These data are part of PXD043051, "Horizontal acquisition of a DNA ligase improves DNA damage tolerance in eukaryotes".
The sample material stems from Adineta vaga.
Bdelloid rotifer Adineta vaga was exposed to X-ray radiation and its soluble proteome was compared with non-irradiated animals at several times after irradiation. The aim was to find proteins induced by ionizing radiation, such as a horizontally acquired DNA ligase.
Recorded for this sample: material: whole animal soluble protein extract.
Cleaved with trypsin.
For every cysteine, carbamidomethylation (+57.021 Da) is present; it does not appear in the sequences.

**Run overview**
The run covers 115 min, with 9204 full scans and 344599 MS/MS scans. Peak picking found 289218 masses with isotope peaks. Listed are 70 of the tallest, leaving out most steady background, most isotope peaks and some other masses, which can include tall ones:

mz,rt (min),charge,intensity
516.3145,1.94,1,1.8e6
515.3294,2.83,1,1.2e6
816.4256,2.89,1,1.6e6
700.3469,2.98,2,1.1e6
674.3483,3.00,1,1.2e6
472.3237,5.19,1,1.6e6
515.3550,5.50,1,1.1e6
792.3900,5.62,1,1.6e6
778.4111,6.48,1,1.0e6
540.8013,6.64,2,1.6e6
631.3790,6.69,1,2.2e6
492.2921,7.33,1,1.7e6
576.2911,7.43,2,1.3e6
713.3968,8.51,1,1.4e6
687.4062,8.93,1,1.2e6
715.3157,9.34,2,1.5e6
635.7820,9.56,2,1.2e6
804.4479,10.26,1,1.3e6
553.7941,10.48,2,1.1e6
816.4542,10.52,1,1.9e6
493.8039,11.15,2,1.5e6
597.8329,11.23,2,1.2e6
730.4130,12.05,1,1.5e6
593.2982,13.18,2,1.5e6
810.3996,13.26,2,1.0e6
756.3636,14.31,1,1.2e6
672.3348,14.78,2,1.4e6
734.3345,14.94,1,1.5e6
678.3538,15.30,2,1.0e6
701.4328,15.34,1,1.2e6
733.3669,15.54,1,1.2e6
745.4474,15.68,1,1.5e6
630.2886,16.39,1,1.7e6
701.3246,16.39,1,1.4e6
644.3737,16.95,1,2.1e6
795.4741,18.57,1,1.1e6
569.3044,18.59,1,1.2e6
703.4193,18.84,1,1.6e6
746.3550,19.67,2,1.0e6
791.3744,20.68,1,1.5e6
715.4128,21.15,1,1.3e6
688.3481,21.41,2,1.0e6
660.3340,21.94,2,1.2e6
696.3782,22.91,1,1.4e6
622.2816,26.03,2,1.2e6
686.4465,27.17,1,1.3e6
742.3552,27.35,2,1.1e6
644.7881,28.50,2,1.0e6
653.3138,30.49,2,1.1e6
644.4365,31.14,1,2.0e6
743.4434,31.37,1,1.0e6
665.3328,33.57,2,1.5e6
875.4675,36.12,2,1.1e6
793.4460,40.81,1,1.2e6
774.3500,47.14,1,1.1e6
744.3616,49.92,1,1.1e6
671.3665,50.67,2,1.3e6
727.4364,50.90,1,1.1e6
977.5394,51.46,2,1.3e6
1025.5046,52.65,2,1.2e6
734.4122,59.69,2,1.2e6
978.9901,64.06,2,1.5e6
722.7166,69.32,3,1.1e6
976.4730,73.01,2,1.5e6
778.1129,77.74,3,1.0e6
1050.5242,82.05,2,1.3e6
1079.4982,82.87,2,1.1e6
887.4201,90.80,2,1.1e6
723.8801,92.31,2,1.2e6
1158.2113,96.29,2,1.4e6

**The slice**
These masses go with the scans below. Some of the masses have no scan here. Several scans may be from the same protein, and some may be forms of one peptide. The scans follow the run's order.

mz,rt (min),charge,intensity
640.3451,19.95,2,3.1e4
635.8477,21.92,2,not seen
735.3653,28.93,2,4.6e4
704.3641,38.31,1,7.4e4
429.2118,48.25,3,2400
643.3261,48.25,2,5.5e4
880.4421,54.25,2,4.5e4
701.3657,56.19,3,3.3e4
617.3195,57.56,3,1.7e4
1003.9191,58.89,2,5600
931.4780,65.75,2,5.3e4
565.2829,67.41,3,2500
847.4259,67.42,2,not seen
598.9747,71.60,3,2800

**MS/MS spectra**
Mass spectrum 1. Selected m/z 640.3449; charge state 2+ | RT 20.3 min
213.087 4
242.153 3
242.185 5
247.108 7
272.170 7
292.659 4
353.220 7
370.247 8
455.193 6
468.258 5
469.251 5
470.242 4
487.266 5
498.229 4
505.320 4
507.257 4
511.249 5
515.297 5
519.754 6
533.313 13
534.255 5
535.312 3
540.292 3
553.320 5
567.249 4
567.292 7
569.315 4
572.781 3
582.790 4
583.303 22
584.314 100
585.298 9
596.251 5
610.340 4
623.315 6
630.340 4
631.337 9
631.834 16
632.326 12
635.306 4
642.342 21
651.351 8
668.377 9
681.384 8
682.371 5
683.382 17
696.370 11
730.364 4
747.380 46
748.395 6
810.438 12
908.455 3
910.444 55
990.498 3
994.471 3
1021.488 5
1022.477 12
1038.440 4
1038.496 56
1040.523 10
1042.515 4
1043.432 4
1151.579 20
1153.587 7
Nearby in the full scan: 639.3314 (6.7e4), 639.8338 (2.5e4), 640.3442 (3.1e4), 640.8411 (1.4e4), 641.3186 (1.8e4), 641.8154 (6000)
Annotated peaks: 272.170: y(2), 487.266: y(4), 584.314: y(5), 292.659: y(5)^2, 747.380: y(6), 910.444: y(7), 1038.496: y(8), 519.754: y(8)^2, 1151.579: y(9), 242.185: b(2), 370.247: b(3), 533.313: b(4), 696.370: b(5), 469.251: y(4)-H2O, 470.242: y(4)-NH3, 567.292: y(5)-NH3, 730.364: y(6)-NH3, 1021.488: y(8)-NH3, 511.249: y(8)-NH3^2, 353.220: b(3)-NH3, 515.297: b(4)-H2O, 990.498: b(8)-H2O, 668.377: a(5), 631.337: prec-H2O^2, 631.834: prec-NH3^2, 455.193: internal QYY
Leading candidate: KLQYYPNTPR, 0.99

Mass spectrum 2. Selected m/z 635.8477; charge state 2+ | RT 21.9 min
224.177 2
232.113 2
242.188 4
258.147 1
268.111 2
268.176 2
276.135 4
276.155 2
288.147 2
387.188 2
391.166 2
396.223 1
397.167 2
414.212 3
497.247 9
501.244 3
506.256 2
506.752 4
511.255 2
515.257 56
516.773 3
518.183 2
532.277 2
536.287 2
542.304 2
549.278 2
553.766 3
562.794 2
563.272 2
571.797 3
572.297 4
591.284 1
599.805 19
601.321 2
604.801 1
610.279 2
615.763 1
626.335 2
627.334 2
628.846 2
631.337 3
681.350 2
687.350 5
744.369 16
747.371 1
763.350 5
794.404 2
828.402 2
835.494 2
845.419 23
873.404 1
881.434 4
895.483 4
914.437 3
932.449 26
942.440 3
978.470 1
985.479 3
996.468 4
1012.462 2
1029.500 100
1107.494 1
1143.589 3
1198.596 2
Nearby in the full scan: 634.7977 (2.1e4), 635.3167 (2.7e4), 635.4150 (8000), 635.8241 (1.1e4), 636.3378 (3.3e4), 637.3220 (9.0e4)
Annotated peaks: 501.244: y(3), 687.350: y(5), 744.369: y(6), 845.419: y(7), 932.449: y(8), 1029.500: y(9), 515.257: y(9)^2, 571.797: y(10)^2, 242.188: b(2), 828.402: y(7)-NH3, 414.212: y(7)-H2O^2, 914.437: y(8)-H2O, 1012.462: y(9)-NH3, 506.256: y(9)-H2O^2, 562.794: y(10)-H2O^2, 224.177: b(2)-H2O, 627.334: prec-NH3^2
Leading candidate: KIPSTGSVYYR, 0.95

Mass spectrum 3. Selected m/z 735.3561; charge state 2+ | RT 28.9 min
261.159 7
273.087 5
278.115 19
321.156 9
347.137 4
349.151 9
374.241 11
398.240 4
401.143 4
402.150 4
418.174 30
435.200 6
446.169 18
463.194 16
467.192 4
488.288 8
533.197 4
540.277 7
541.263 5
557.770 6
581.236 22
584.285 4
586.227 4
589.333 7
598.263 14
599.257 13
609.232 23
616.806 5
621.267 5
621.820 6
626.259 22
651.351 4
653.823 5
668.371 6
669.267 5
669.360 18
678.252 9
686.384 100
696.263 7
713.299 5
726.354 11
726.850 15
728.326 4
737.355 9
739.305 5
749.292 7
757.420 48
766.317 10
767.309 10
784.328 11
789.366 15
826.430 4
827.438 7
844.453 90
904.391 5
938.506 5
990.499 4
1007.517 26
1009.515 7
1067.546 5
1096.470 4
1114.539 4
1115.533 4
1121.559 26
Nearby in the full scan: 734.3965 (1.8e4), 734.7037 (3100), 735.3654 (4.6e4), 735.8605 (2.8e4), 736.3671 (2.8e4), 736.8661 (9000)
Annotated peaks: 261.159: y(2), 844.453: y(8), 1007.517: y(9), 1121.559: y(10), 653.823: y(13)^2, 278.115: b(3), 349.151: b(4), 463.194: b(5), 626.259: b(6), 990.499: y(9)-NH3, 446.169: b(5)-NH3, 609.232: b(6)-NH3, 321.156: a(4), 435.200: a(5), 598.263: a(6), 726.354: prec-H2O^2, 726.850: prec-H2O^2 13C
Leading candidate: YGGANYTAPTNVNK, 0.90

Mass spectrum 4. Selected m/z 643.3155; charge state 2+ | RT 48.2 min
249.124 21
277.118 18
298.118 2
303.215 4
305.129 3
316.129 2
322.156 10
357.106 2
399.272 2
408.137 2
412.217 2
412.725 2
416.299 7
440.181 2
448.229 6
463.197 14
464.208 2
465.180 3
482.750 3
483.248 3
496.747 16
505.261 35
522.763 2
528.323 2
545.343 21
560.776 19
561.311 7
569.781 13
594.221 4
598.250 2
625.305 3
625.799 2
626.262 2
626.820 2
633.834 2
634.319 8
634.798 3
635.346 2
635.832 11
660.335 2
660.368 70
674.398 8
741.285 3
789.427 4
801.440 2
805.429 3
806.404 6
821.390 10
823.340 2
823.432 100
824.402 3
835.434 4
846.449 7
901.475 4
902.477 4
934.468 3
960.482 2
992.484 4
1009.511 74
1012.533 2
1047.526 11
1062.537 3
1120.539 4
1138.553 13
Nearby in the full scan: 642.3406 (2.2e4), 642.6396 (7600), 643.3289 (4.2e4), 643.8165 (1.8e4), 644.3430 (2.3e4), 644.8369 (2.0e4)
Annotated peaks: 303.215: y(2), 416.299: y(3), 545.343: y(4), 660.368: y(5), 823.432: y(6), 412.217: y(6)^2, 1009.511: y(7), 505.261: y(7)^2, 1138.553: y(8), 569.781: y(8)^2, 277.118: b(2), 463.197: b(3), 626.262: b(4), 741.285: b(5), 399.272: y(3)-NH3, 805.429: y(6)-H2O, 806.404: y(6)-NH3, 992.484: y(7)-NH3, 496.747: y(7)-NH3^2, 1120.539: y(8)-H2O, 560.776: y(8)-H2O^2, 249.124: a(2), 634.798: prec-NH3^2, 298.118: internal EW-H2O, 316.129: internal EW, 408.137: internal YDE, 465.180: internal WYD, 594.221: internal EWYD
Leading candidate: FEWYDEIKR, 0.99

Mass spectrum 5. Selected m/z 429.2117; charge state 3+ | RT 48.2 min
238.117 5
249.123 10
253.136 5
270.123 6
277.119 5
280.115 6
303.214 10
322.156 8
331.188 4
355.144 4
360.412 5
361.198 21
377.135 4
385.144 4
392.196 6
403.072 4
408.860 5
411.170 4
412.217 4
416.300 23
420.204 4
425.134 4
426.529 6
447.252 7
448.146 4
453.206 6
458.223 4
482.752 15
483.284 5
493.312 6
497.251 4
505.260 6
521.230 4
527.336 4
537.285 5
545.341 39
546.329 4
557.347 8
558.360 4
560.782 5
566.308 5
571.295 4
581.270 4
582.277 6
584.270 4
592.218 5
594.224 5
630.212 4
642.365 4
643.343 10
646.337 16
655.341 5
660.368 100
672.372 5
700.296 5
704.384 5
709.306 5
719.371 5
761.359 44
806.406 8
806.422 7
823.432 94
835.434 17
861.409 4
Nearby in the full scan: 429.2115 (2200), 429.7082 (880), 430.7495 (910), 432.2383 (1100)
Same neutral mass as scan 4, at another charge and at about the same time. Shared peaks include scan 4's b(2), y(2), y(3), y(4), y(5), y(6), y(6)^2 and y(7)^2.
Annotated peaks: 303.214: y(2), 416.300: y(3), 545.341: y(4), 660.368: y(5), 823.432: y(6), 412.217: y(6)^2, 505.260: y(7)^2, 277.119: b(2), 527.336: y(4)-H2O, 643.343: y(5)-NH3, 806.406: y(6)-NH3, 249.123: a(2), 594.224: internal EWYD
Leading candidate: FEWYDEIKR, 0.99

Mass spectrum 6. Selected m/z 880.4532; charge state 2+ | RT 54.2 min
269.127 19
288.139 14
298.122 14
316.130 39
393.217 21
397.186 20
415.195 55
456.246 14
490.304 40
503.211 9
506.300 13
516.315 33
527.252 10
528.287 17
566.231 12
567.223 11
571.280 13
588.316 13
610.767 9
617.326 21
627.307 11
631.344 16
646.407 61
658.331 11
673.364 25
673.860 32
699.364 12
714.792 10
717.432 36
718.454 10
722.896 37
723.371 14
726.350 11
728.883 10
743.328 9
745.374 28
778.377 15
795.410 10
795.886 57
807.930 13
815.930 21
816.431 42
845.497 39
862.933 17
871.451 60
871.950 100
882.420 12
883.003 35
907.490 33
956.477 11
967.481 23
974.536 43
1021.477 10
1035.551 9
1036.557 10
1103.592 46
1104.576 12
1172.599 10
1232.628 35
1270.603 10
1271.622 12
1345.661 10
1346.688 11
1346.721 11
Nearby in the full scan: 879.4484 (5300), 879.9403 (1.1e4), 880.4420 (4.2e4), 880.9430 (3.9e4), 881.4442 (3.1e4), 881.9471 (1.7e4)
Annotated peaks: 490.304: y(4), 646.407: y(5), 717.432: y(6), 974.536: y(8), 1103.592: y(9), 1232.628: y(10), 673.364: y(11)^2, 722.896: y(12)^2, 815.930: y(13)^2, 316.130: b(2), 415.195: b(3), 528.287: b(4), 1270.603: b(10), 298.122: b(2)-H2O, 397.186: b(3)-H2O, 288.139: a(2), 871.451: prec-H2O^2, 871.950: prec-NH3^2, 673.860: y(11)^2 13C
Leading candidate: EWVLEEQEARPFVK, 0.98

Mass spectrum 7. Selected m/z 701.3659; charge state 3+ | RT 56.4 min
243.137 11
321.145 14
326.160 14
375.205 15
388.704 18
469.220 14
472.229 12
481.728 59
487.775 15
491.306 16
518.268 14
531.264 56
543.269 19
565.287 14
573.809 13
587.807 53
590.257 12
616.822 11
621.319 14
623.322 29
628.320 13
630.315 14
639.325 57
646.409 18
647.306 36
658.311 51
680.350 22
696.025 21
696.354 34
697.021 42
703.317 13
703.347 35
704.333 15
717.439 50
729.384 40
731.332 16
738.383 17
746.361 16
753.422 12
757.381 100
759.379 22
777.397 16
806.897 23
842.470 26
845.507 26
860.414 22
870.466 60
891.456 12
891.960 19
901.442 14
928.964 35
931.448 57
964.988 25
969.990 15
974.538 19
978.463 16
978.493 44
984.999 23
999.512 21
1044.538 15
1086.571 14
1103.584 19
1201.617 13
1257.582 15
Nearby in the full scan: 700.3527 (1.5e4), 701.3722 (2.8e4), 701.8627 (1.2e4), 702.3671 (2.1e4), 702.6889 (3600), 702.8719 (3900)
Relative to scan 6, this peptide measures about 342.18 Da heavier. Shared peaks include scan 6's y(5), y(6), y(8) and y(9). Shifted by that mass: scan 6's b(2) to 658.311 (b(4) here), b(3) to 757.381 (b(5) here), b(4) to 870.466 (b(6) here).
Annotated peaks: 646.409: y(5), 717.439: y(6), 974.538: y(8), 487.775: y(8)^2, 1103.584: y(9), 616.822: y(10)^2, 472.229: b(3), 658.311: b(4), 757.381: b(5), 870.466: b(6), 999.512: b(7), 806.897: b(12)^2, 928.964: b(14)^2, 978.493: b(15)^2, 1086.571: y(9)-NH3, 326.160: b(2)-NH3, 321.145: b(4)-NH3^2, 969.990: b(15)-NH3^2, 630.315: a(4), 729.384: a(5), 842.470: a(6)
Leading candidate: WREWVLEEQEARPFVK, 0.99

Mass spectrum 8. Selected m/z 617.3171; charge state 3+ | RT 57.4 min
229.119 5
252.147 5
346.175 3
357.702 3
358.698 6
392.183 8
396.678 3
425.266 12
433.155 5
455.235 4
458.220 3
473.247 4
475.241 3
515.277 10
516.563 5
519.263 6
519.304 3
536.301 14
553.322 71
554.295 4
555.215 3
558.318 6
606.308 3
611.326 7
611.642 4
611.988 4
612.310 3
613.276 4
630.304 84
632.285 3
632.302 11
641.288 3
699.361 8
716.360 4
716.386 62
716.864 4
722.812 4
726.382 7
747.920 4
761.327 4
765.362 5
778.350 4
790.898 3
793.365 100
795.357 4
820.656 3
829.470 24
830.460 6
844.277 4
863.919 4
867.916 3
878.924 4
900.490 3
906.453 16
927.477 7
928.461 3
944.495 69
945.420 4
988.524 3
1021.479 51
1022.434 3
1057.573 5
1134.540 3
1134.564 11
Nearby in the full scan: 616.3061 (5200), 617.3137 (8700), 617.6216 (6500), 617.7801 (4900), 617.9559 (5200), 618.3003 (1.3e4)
Annotated peaks: 425.266: y(3), 553.322: y(4), 716.386: y(5), 358.698: y(5)^2, 829.470: y(6), 944.495: y(7), 1057.573: y(8), 515.277: b(4), 630.304: b(5), 793.365: b(6), 906.453: b(7), 1021.479: b(8), 1134.564: b(9), 536.301: y(4)-NH3, 699.361: y(5)-NH3, 927.477: y(7)-NH3, 613.276: b(5)-NH3, 611.642: prec-NH3^3, 229.119: internal ID, 392.183: internal DYI
Leading candidate: RLNMDYIDLYQIHR, 0.99

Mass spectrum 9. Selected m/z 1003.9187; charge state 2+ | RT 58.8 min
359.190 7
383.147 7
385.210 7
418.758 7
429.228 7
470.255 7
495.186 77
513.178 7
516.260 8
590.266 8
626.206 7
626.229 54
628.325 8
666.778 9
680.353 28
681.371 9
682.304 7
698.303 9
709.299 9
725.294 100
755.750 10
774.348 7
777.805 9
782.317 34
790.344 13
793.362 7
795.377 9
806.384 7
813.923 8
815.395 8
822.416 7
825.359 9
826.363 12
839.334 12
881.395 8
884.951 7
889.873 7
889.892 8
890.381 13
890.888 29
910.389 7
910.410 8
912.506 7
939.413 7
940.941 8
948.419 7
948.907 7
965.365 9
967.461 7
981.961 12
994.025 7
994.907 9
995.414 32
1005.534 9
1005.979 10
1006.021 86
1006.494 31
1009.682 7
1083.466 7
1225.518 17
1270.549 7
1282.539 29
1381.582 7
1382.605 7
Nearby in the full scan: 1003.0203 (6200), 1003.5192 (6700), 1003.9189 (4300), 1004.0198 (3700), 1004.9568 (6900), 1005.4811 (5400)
Annotated peaks: 680.353: y(5), 795.377: y(6), 910.410: y(7), 1225.518: y(10), 1282.539: y(11), 825.359: y(14)^2, 889.873: y(15)^2, 495.186: b(4), 626.229: b(5), 725.294: b(6), 782.317: b(7), 777.805: b(14)^2, 682.304: y(12)-H2O^2, 994.907: prec-H2O^2, 995.414: prec-NH3^2, 513.178: internal DEHM, 890.381: y(15)^2 13C
Leading candidate: (+42.01)-ADEHMVGAEDDDVQFMR, 0.99

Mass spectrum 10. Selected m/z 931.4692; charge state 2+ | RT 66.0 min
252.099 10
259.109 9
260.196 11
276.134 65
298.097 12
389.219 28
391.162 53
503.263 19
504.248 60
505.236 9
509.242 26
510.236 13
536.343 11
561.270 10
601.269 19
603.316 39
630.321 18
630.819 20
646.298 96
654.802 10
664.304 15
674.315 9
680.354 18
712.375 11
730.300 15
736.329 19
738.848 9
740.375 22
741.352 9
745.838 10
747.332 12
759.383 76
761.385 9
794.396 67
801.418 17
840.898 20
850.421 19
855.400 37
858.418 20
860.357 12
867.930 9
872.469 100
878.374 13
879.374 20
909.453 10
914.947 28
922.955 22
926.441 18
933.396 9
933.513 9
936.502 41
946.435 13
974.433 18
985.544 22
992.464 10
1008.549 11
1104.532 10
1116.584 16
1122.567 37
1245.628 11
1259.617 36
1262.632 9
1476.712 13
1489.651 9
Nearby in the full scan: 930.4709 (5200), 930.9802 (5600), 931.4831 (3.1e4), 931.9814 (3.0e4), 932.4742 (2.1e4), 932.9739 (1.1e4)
Annotated peaks: 260.196: y(2), 536.343: y(4), 936.502: y(8), 1122.567: y(10), 1259.617: y(11), 630.321: y(11)^2, 391.162: b(3), 504.248: b(4), 603.316: b(5), 740.375: b(6), 855.400: b(7), 926.441: b(8), 1489.651: b(13), 858.418: b(15)^2, 654.802: b(12)-H2O^2, 736.329: b(13)-H2O^2, 712.375: a(6), 922.955: prec-NH3^2, 389.219: internal FQI, 630.819: y(11)^2 13C
Leading candidate: DFQIVHDAPSDTYILK, 0.75

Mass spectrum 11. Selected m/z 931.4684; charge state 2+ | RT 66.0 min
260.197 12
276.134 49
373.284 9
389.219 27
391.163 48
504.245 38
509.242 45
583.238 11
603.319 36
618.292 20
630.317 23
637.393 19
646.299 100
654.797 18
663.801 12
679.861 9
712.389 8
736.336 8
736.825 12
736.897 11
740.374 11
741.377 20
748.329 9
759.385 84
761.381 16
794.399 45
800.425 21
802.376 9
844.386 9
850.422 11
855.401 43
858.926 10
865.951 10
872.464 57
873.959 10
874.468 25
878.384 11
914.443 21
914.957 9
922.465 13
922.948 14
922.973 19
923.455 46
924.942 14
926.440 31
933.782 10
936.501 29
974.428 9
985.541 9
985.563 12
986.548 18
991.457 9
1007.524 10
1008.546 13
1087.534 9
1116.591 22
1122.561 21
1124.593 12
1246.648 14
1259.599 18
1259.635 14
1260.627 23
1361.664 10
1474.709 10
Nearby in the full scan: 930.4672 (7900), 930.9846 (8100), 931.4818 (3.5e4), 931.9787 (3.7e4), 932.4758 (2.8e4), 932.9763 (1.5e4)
Annotated peaks: 260.197: y(2), 373.284: y(3), 637.393: y(5), 936.501: y(8), 1122.561: y(10), 1259.635: y(11), 630.317: y(11)^2, 679.861: y(12)^2, 800.425: y(14)^2, 873.959: y(15)^2, 391.163: b(3), 504.245: b(4), 603.319: b(5), 740.374: b(6), 855.401: b(7), 926.440: b(8), 663.801: b(12)^2, 654.797: b(12)-H2O^2, 736.336: b(13)-H2O^2, 736.825: b(13)-NH3^2, 922.465: prec-H2O^2, 922.948: prec-NH3^2, 389.219: internal FQI, 922.973: prec-H2O^2 13C
Leading candidate: DFQIVHDAPSDTYILK, 0.75

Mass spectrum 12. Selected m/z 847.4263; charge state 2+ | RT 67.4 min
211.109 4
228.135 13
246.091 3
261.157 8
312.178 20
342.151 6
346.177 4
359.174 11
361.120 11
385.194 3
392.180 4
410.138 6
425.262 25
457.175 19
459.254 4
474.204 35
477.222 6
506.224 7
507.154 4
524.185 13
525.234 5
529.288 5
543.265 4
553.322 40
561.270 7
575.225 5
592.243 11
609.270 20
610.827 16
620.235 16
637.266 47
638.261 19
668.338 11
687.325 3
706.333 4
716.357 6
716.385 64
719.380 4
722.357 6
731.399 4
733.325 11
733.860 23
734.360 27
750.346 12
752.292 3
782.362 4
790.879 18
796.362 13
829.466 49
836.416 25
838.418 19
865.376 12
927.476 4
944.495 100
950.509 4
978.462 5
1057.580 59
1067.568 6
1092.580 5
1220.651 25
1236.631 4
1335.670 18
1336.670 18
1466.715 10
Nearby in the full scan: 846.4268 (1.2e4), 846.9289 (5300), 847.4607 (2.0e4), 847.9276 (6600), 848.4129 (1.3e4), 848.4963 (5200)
Against scan 8, this peptide measures about 156.09 Da lighter. Shared peaks include scan 8's y(3), y(4), y(5), y(6), y(7) and y(8). Moved by the same mass: scan 8's b(5) to 474.204 (b(4) here), b(6) to 637.266 (b(5) here), b(7) to 750.346 (b(6) here), b(8) to 865.376 (b(7) here), b(9) to 978.462 (b(8) here).
Annotated peaks: 312.178: y(2), 425.262: y(3), 553.322: y(4), 716.385: y(5), 829.466: y(6), 944.495: y(7), 1057.580: y(8), 1220.651: y(9), 610.827: y(9)^2, 1335.670: y(10), 668.338: y(10)^2, 1466.715: y(11), 733.860: y(11)^2, 790.879: y(12)^2, 228.135: b(2), 359.174: b(3), 474.204: b(4), 637.266: b(5), 750.346: b(6), 865.376: b(7), 978.462: b(8), 927.476: y(7)-NH3, 782.362: y(12)-NH3^2, 211.109: b(2)-NH3, 342.151: b(3)-NH3, 457.175: b(4)-NH3, 620.235: b(5)-NH3, 733.325: b(6)-NH3, 609.270: a(5), 722.357: a(6), 838.418: prec-H2O^2, 246.091: internal NM, 361.120: internal NMD, 392.180: internal DYI, 410.138: internal MDY, 524.185: internal NMDY, 734.360: y(11)^2 13C, 1336.670: y(10) 13C
Leading candidate: LNMDYIDLYQIHR, 0.99

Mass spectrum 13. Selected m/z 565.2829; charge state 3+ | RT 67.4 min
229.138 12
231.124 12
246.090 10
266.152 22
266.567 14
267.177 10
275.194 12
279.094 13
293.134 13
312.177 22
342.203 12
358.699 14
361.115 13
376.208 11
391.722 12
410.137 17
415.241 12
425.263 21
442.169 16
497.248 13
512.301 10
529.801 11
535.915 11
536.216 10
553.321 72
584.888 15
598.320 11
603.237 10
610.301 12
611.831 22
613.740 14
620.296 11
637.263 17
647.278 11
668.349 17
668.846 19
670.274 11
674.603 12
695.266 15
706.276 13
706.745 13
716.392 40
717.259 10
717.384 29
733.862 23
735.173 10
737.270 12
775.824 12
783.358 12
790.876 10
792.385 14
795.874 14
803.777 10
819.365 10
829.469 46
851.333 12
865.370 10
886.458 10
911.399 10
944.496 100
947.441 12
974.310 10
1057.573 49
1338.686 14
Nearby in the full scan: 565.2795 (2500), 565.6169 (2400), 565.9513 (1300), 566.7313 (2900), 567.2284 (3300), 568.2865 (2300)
Same neutral mass as scan 12, in a different charge state and at about the same time. Shared peaks include that scan's y(4), y(5), y(6), y(7), y(8), y(10)^2, y(11)^2 and y(12)^2.
Annotated peaks: 312.177: y(2), 425.263: y(3), 553.321: y(4), 716.392: y(5), 358.699: y(5)^2, 829.469: y(6), 415.241: y(6)^2, 944.496: y(7), 1057.573: y(8), 668.349: y(10)^2, 733.862: y(11)^2, 790.876: y(12)^2, 637.263: b(5), 865.370: b(7), 246.090: internal NM, 342.203: internal IDL, 361.115: internal NMD, 410.137: internal MDY, 668.846: y(10)^2 13C
Leading candidate: LNMDYIDLYQIHR, 0.99

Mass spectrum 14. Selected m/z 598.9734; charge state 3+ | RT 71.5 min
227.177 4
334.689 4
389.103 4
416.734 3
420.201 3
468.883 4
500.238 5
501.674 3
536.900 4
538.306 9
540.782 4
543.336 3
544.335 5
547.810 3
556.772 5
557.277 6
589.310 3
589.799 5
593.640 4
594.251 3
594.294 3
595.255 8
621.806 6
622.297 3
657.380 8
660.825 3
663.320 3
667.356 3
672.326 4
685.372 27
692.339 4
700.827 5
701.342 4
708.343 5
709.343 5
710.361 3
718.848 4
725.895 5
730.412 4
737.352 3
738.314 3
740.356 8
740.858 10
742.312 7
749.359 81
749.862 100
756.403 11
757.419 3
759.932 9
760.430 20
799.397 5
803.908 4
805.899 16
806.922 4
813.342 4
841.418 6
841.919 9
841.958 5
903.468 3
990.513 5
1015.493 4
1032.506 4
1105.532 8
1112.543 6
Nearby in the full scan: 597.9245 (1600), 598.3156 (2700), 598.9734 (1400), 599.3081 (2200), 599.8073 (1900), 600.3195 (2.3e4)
Annotated peaks: 538.306: y(4), 685.372: y(5), 756.403: y(6), 903.468: y(7), 990.513: y(8), 1105.532: y(9), 621.806: y(10)^2, 672.326: y(11)^2, 700.827: y(12)^2, 749.359: y(13)^2, 805.899: y(14)^2, 841.418: y(15)^2, 667.356: y(5)-H2O, 663.320: y(11)-H2O^2, 740.356: y(13)-H2O^2, 740.858: y(13)-NH3^2, 749.862: y(13)^2 13C, 841.919: y(15)^2 13C
Leading candidate: LAIPGTHDSFAFYLSR, 0.45; IAIPGTHDSFAFYLSR, 0.45

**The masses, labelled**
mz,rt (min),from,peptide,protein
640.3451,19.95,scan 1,KLQYYPNTPR,Cell growth-regulating nucleolar protein-like winged helix domain-containing protein (A0A813YMH0)
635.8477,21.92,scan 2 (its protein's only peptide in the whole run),KIPSTGSVYYR,Peptidase C39-like domain-containing protein (A0A815UUR9) (rests on one peptide)
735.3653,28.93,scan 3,YGGANYTAPTNVNK,Cell growth-regulating nucleolar protein-like winged helix domain-containing protein (A0A813YMH0)
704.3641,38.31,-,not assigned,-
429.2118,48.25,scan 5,FEWYDEIKR,Cell growth-regulating nucleolar protein-like winged helix domain-containing protein (A0A813YMH0)
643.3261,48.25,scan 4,FEWYDEIKR,Cell growth-regulating nucleolar protein-like winged helix domain-containing protein (A0A813YMH0)
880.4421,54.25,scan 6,EWVLEEQEARPFVK,a variant or close relative of NADP-dependent oxidoreductase domain-containing protein (A0A818WPR3)
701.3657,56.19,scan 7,WREWVLEEQEARPFVK,a variant or close relative of NADP-dependent oxidoreductase domain-containing protein (A0A818WPR3)
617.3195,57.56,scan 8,RLNMDYIDLYQIHR,NADP-dependent oxidoreductase domain-containing protein (A0A818WPR3)
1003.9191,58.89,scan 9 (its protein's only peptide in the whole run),(+42.01)-ADEHMVGAEDDDVQFMR,Ryanodine receptor (A0A813NCM0) (rests on one peptide)
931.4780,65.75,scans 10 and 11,DFQIVHDAPSDTYILK (uncertain),-
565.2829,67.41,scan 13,LNMDYIDLYQIHR,NADP-dependent oxidoreductase domain-containing protein (A0A818WPR3)
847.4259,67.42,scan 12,LNMDYIDLYQIHR,NADP-dependent oxidoreductase domain-containing protein (A0A818WPR3)
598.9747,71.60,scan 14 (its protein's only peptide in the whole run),LAIPGTHDSFAFYLSR (I or L uncertain),Phosphatidylinositol-specific phospholipase C X domain-containing protein (A0A814J0M3) (rests on one peptide)

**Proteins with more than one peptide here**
- Scans 1, 3, 4 and 5: 3 peptides of Cell growth-regulating nucleolar protein-like winged helix domain-containing protein (VCS650_LOCUS8541, A0A813YMH0, Adineta steineri). These scans cover residues 32-41, 148-156 and 203-216 of its 434 residues.
- Scans 6, 7, 8, 12 and 13: 4 peptides of NADP-dependent oxidoreductase domain-containing protein (IZO911_LOCUS29472, A0A818WPR3, Adineta steineri) or of its close relatives.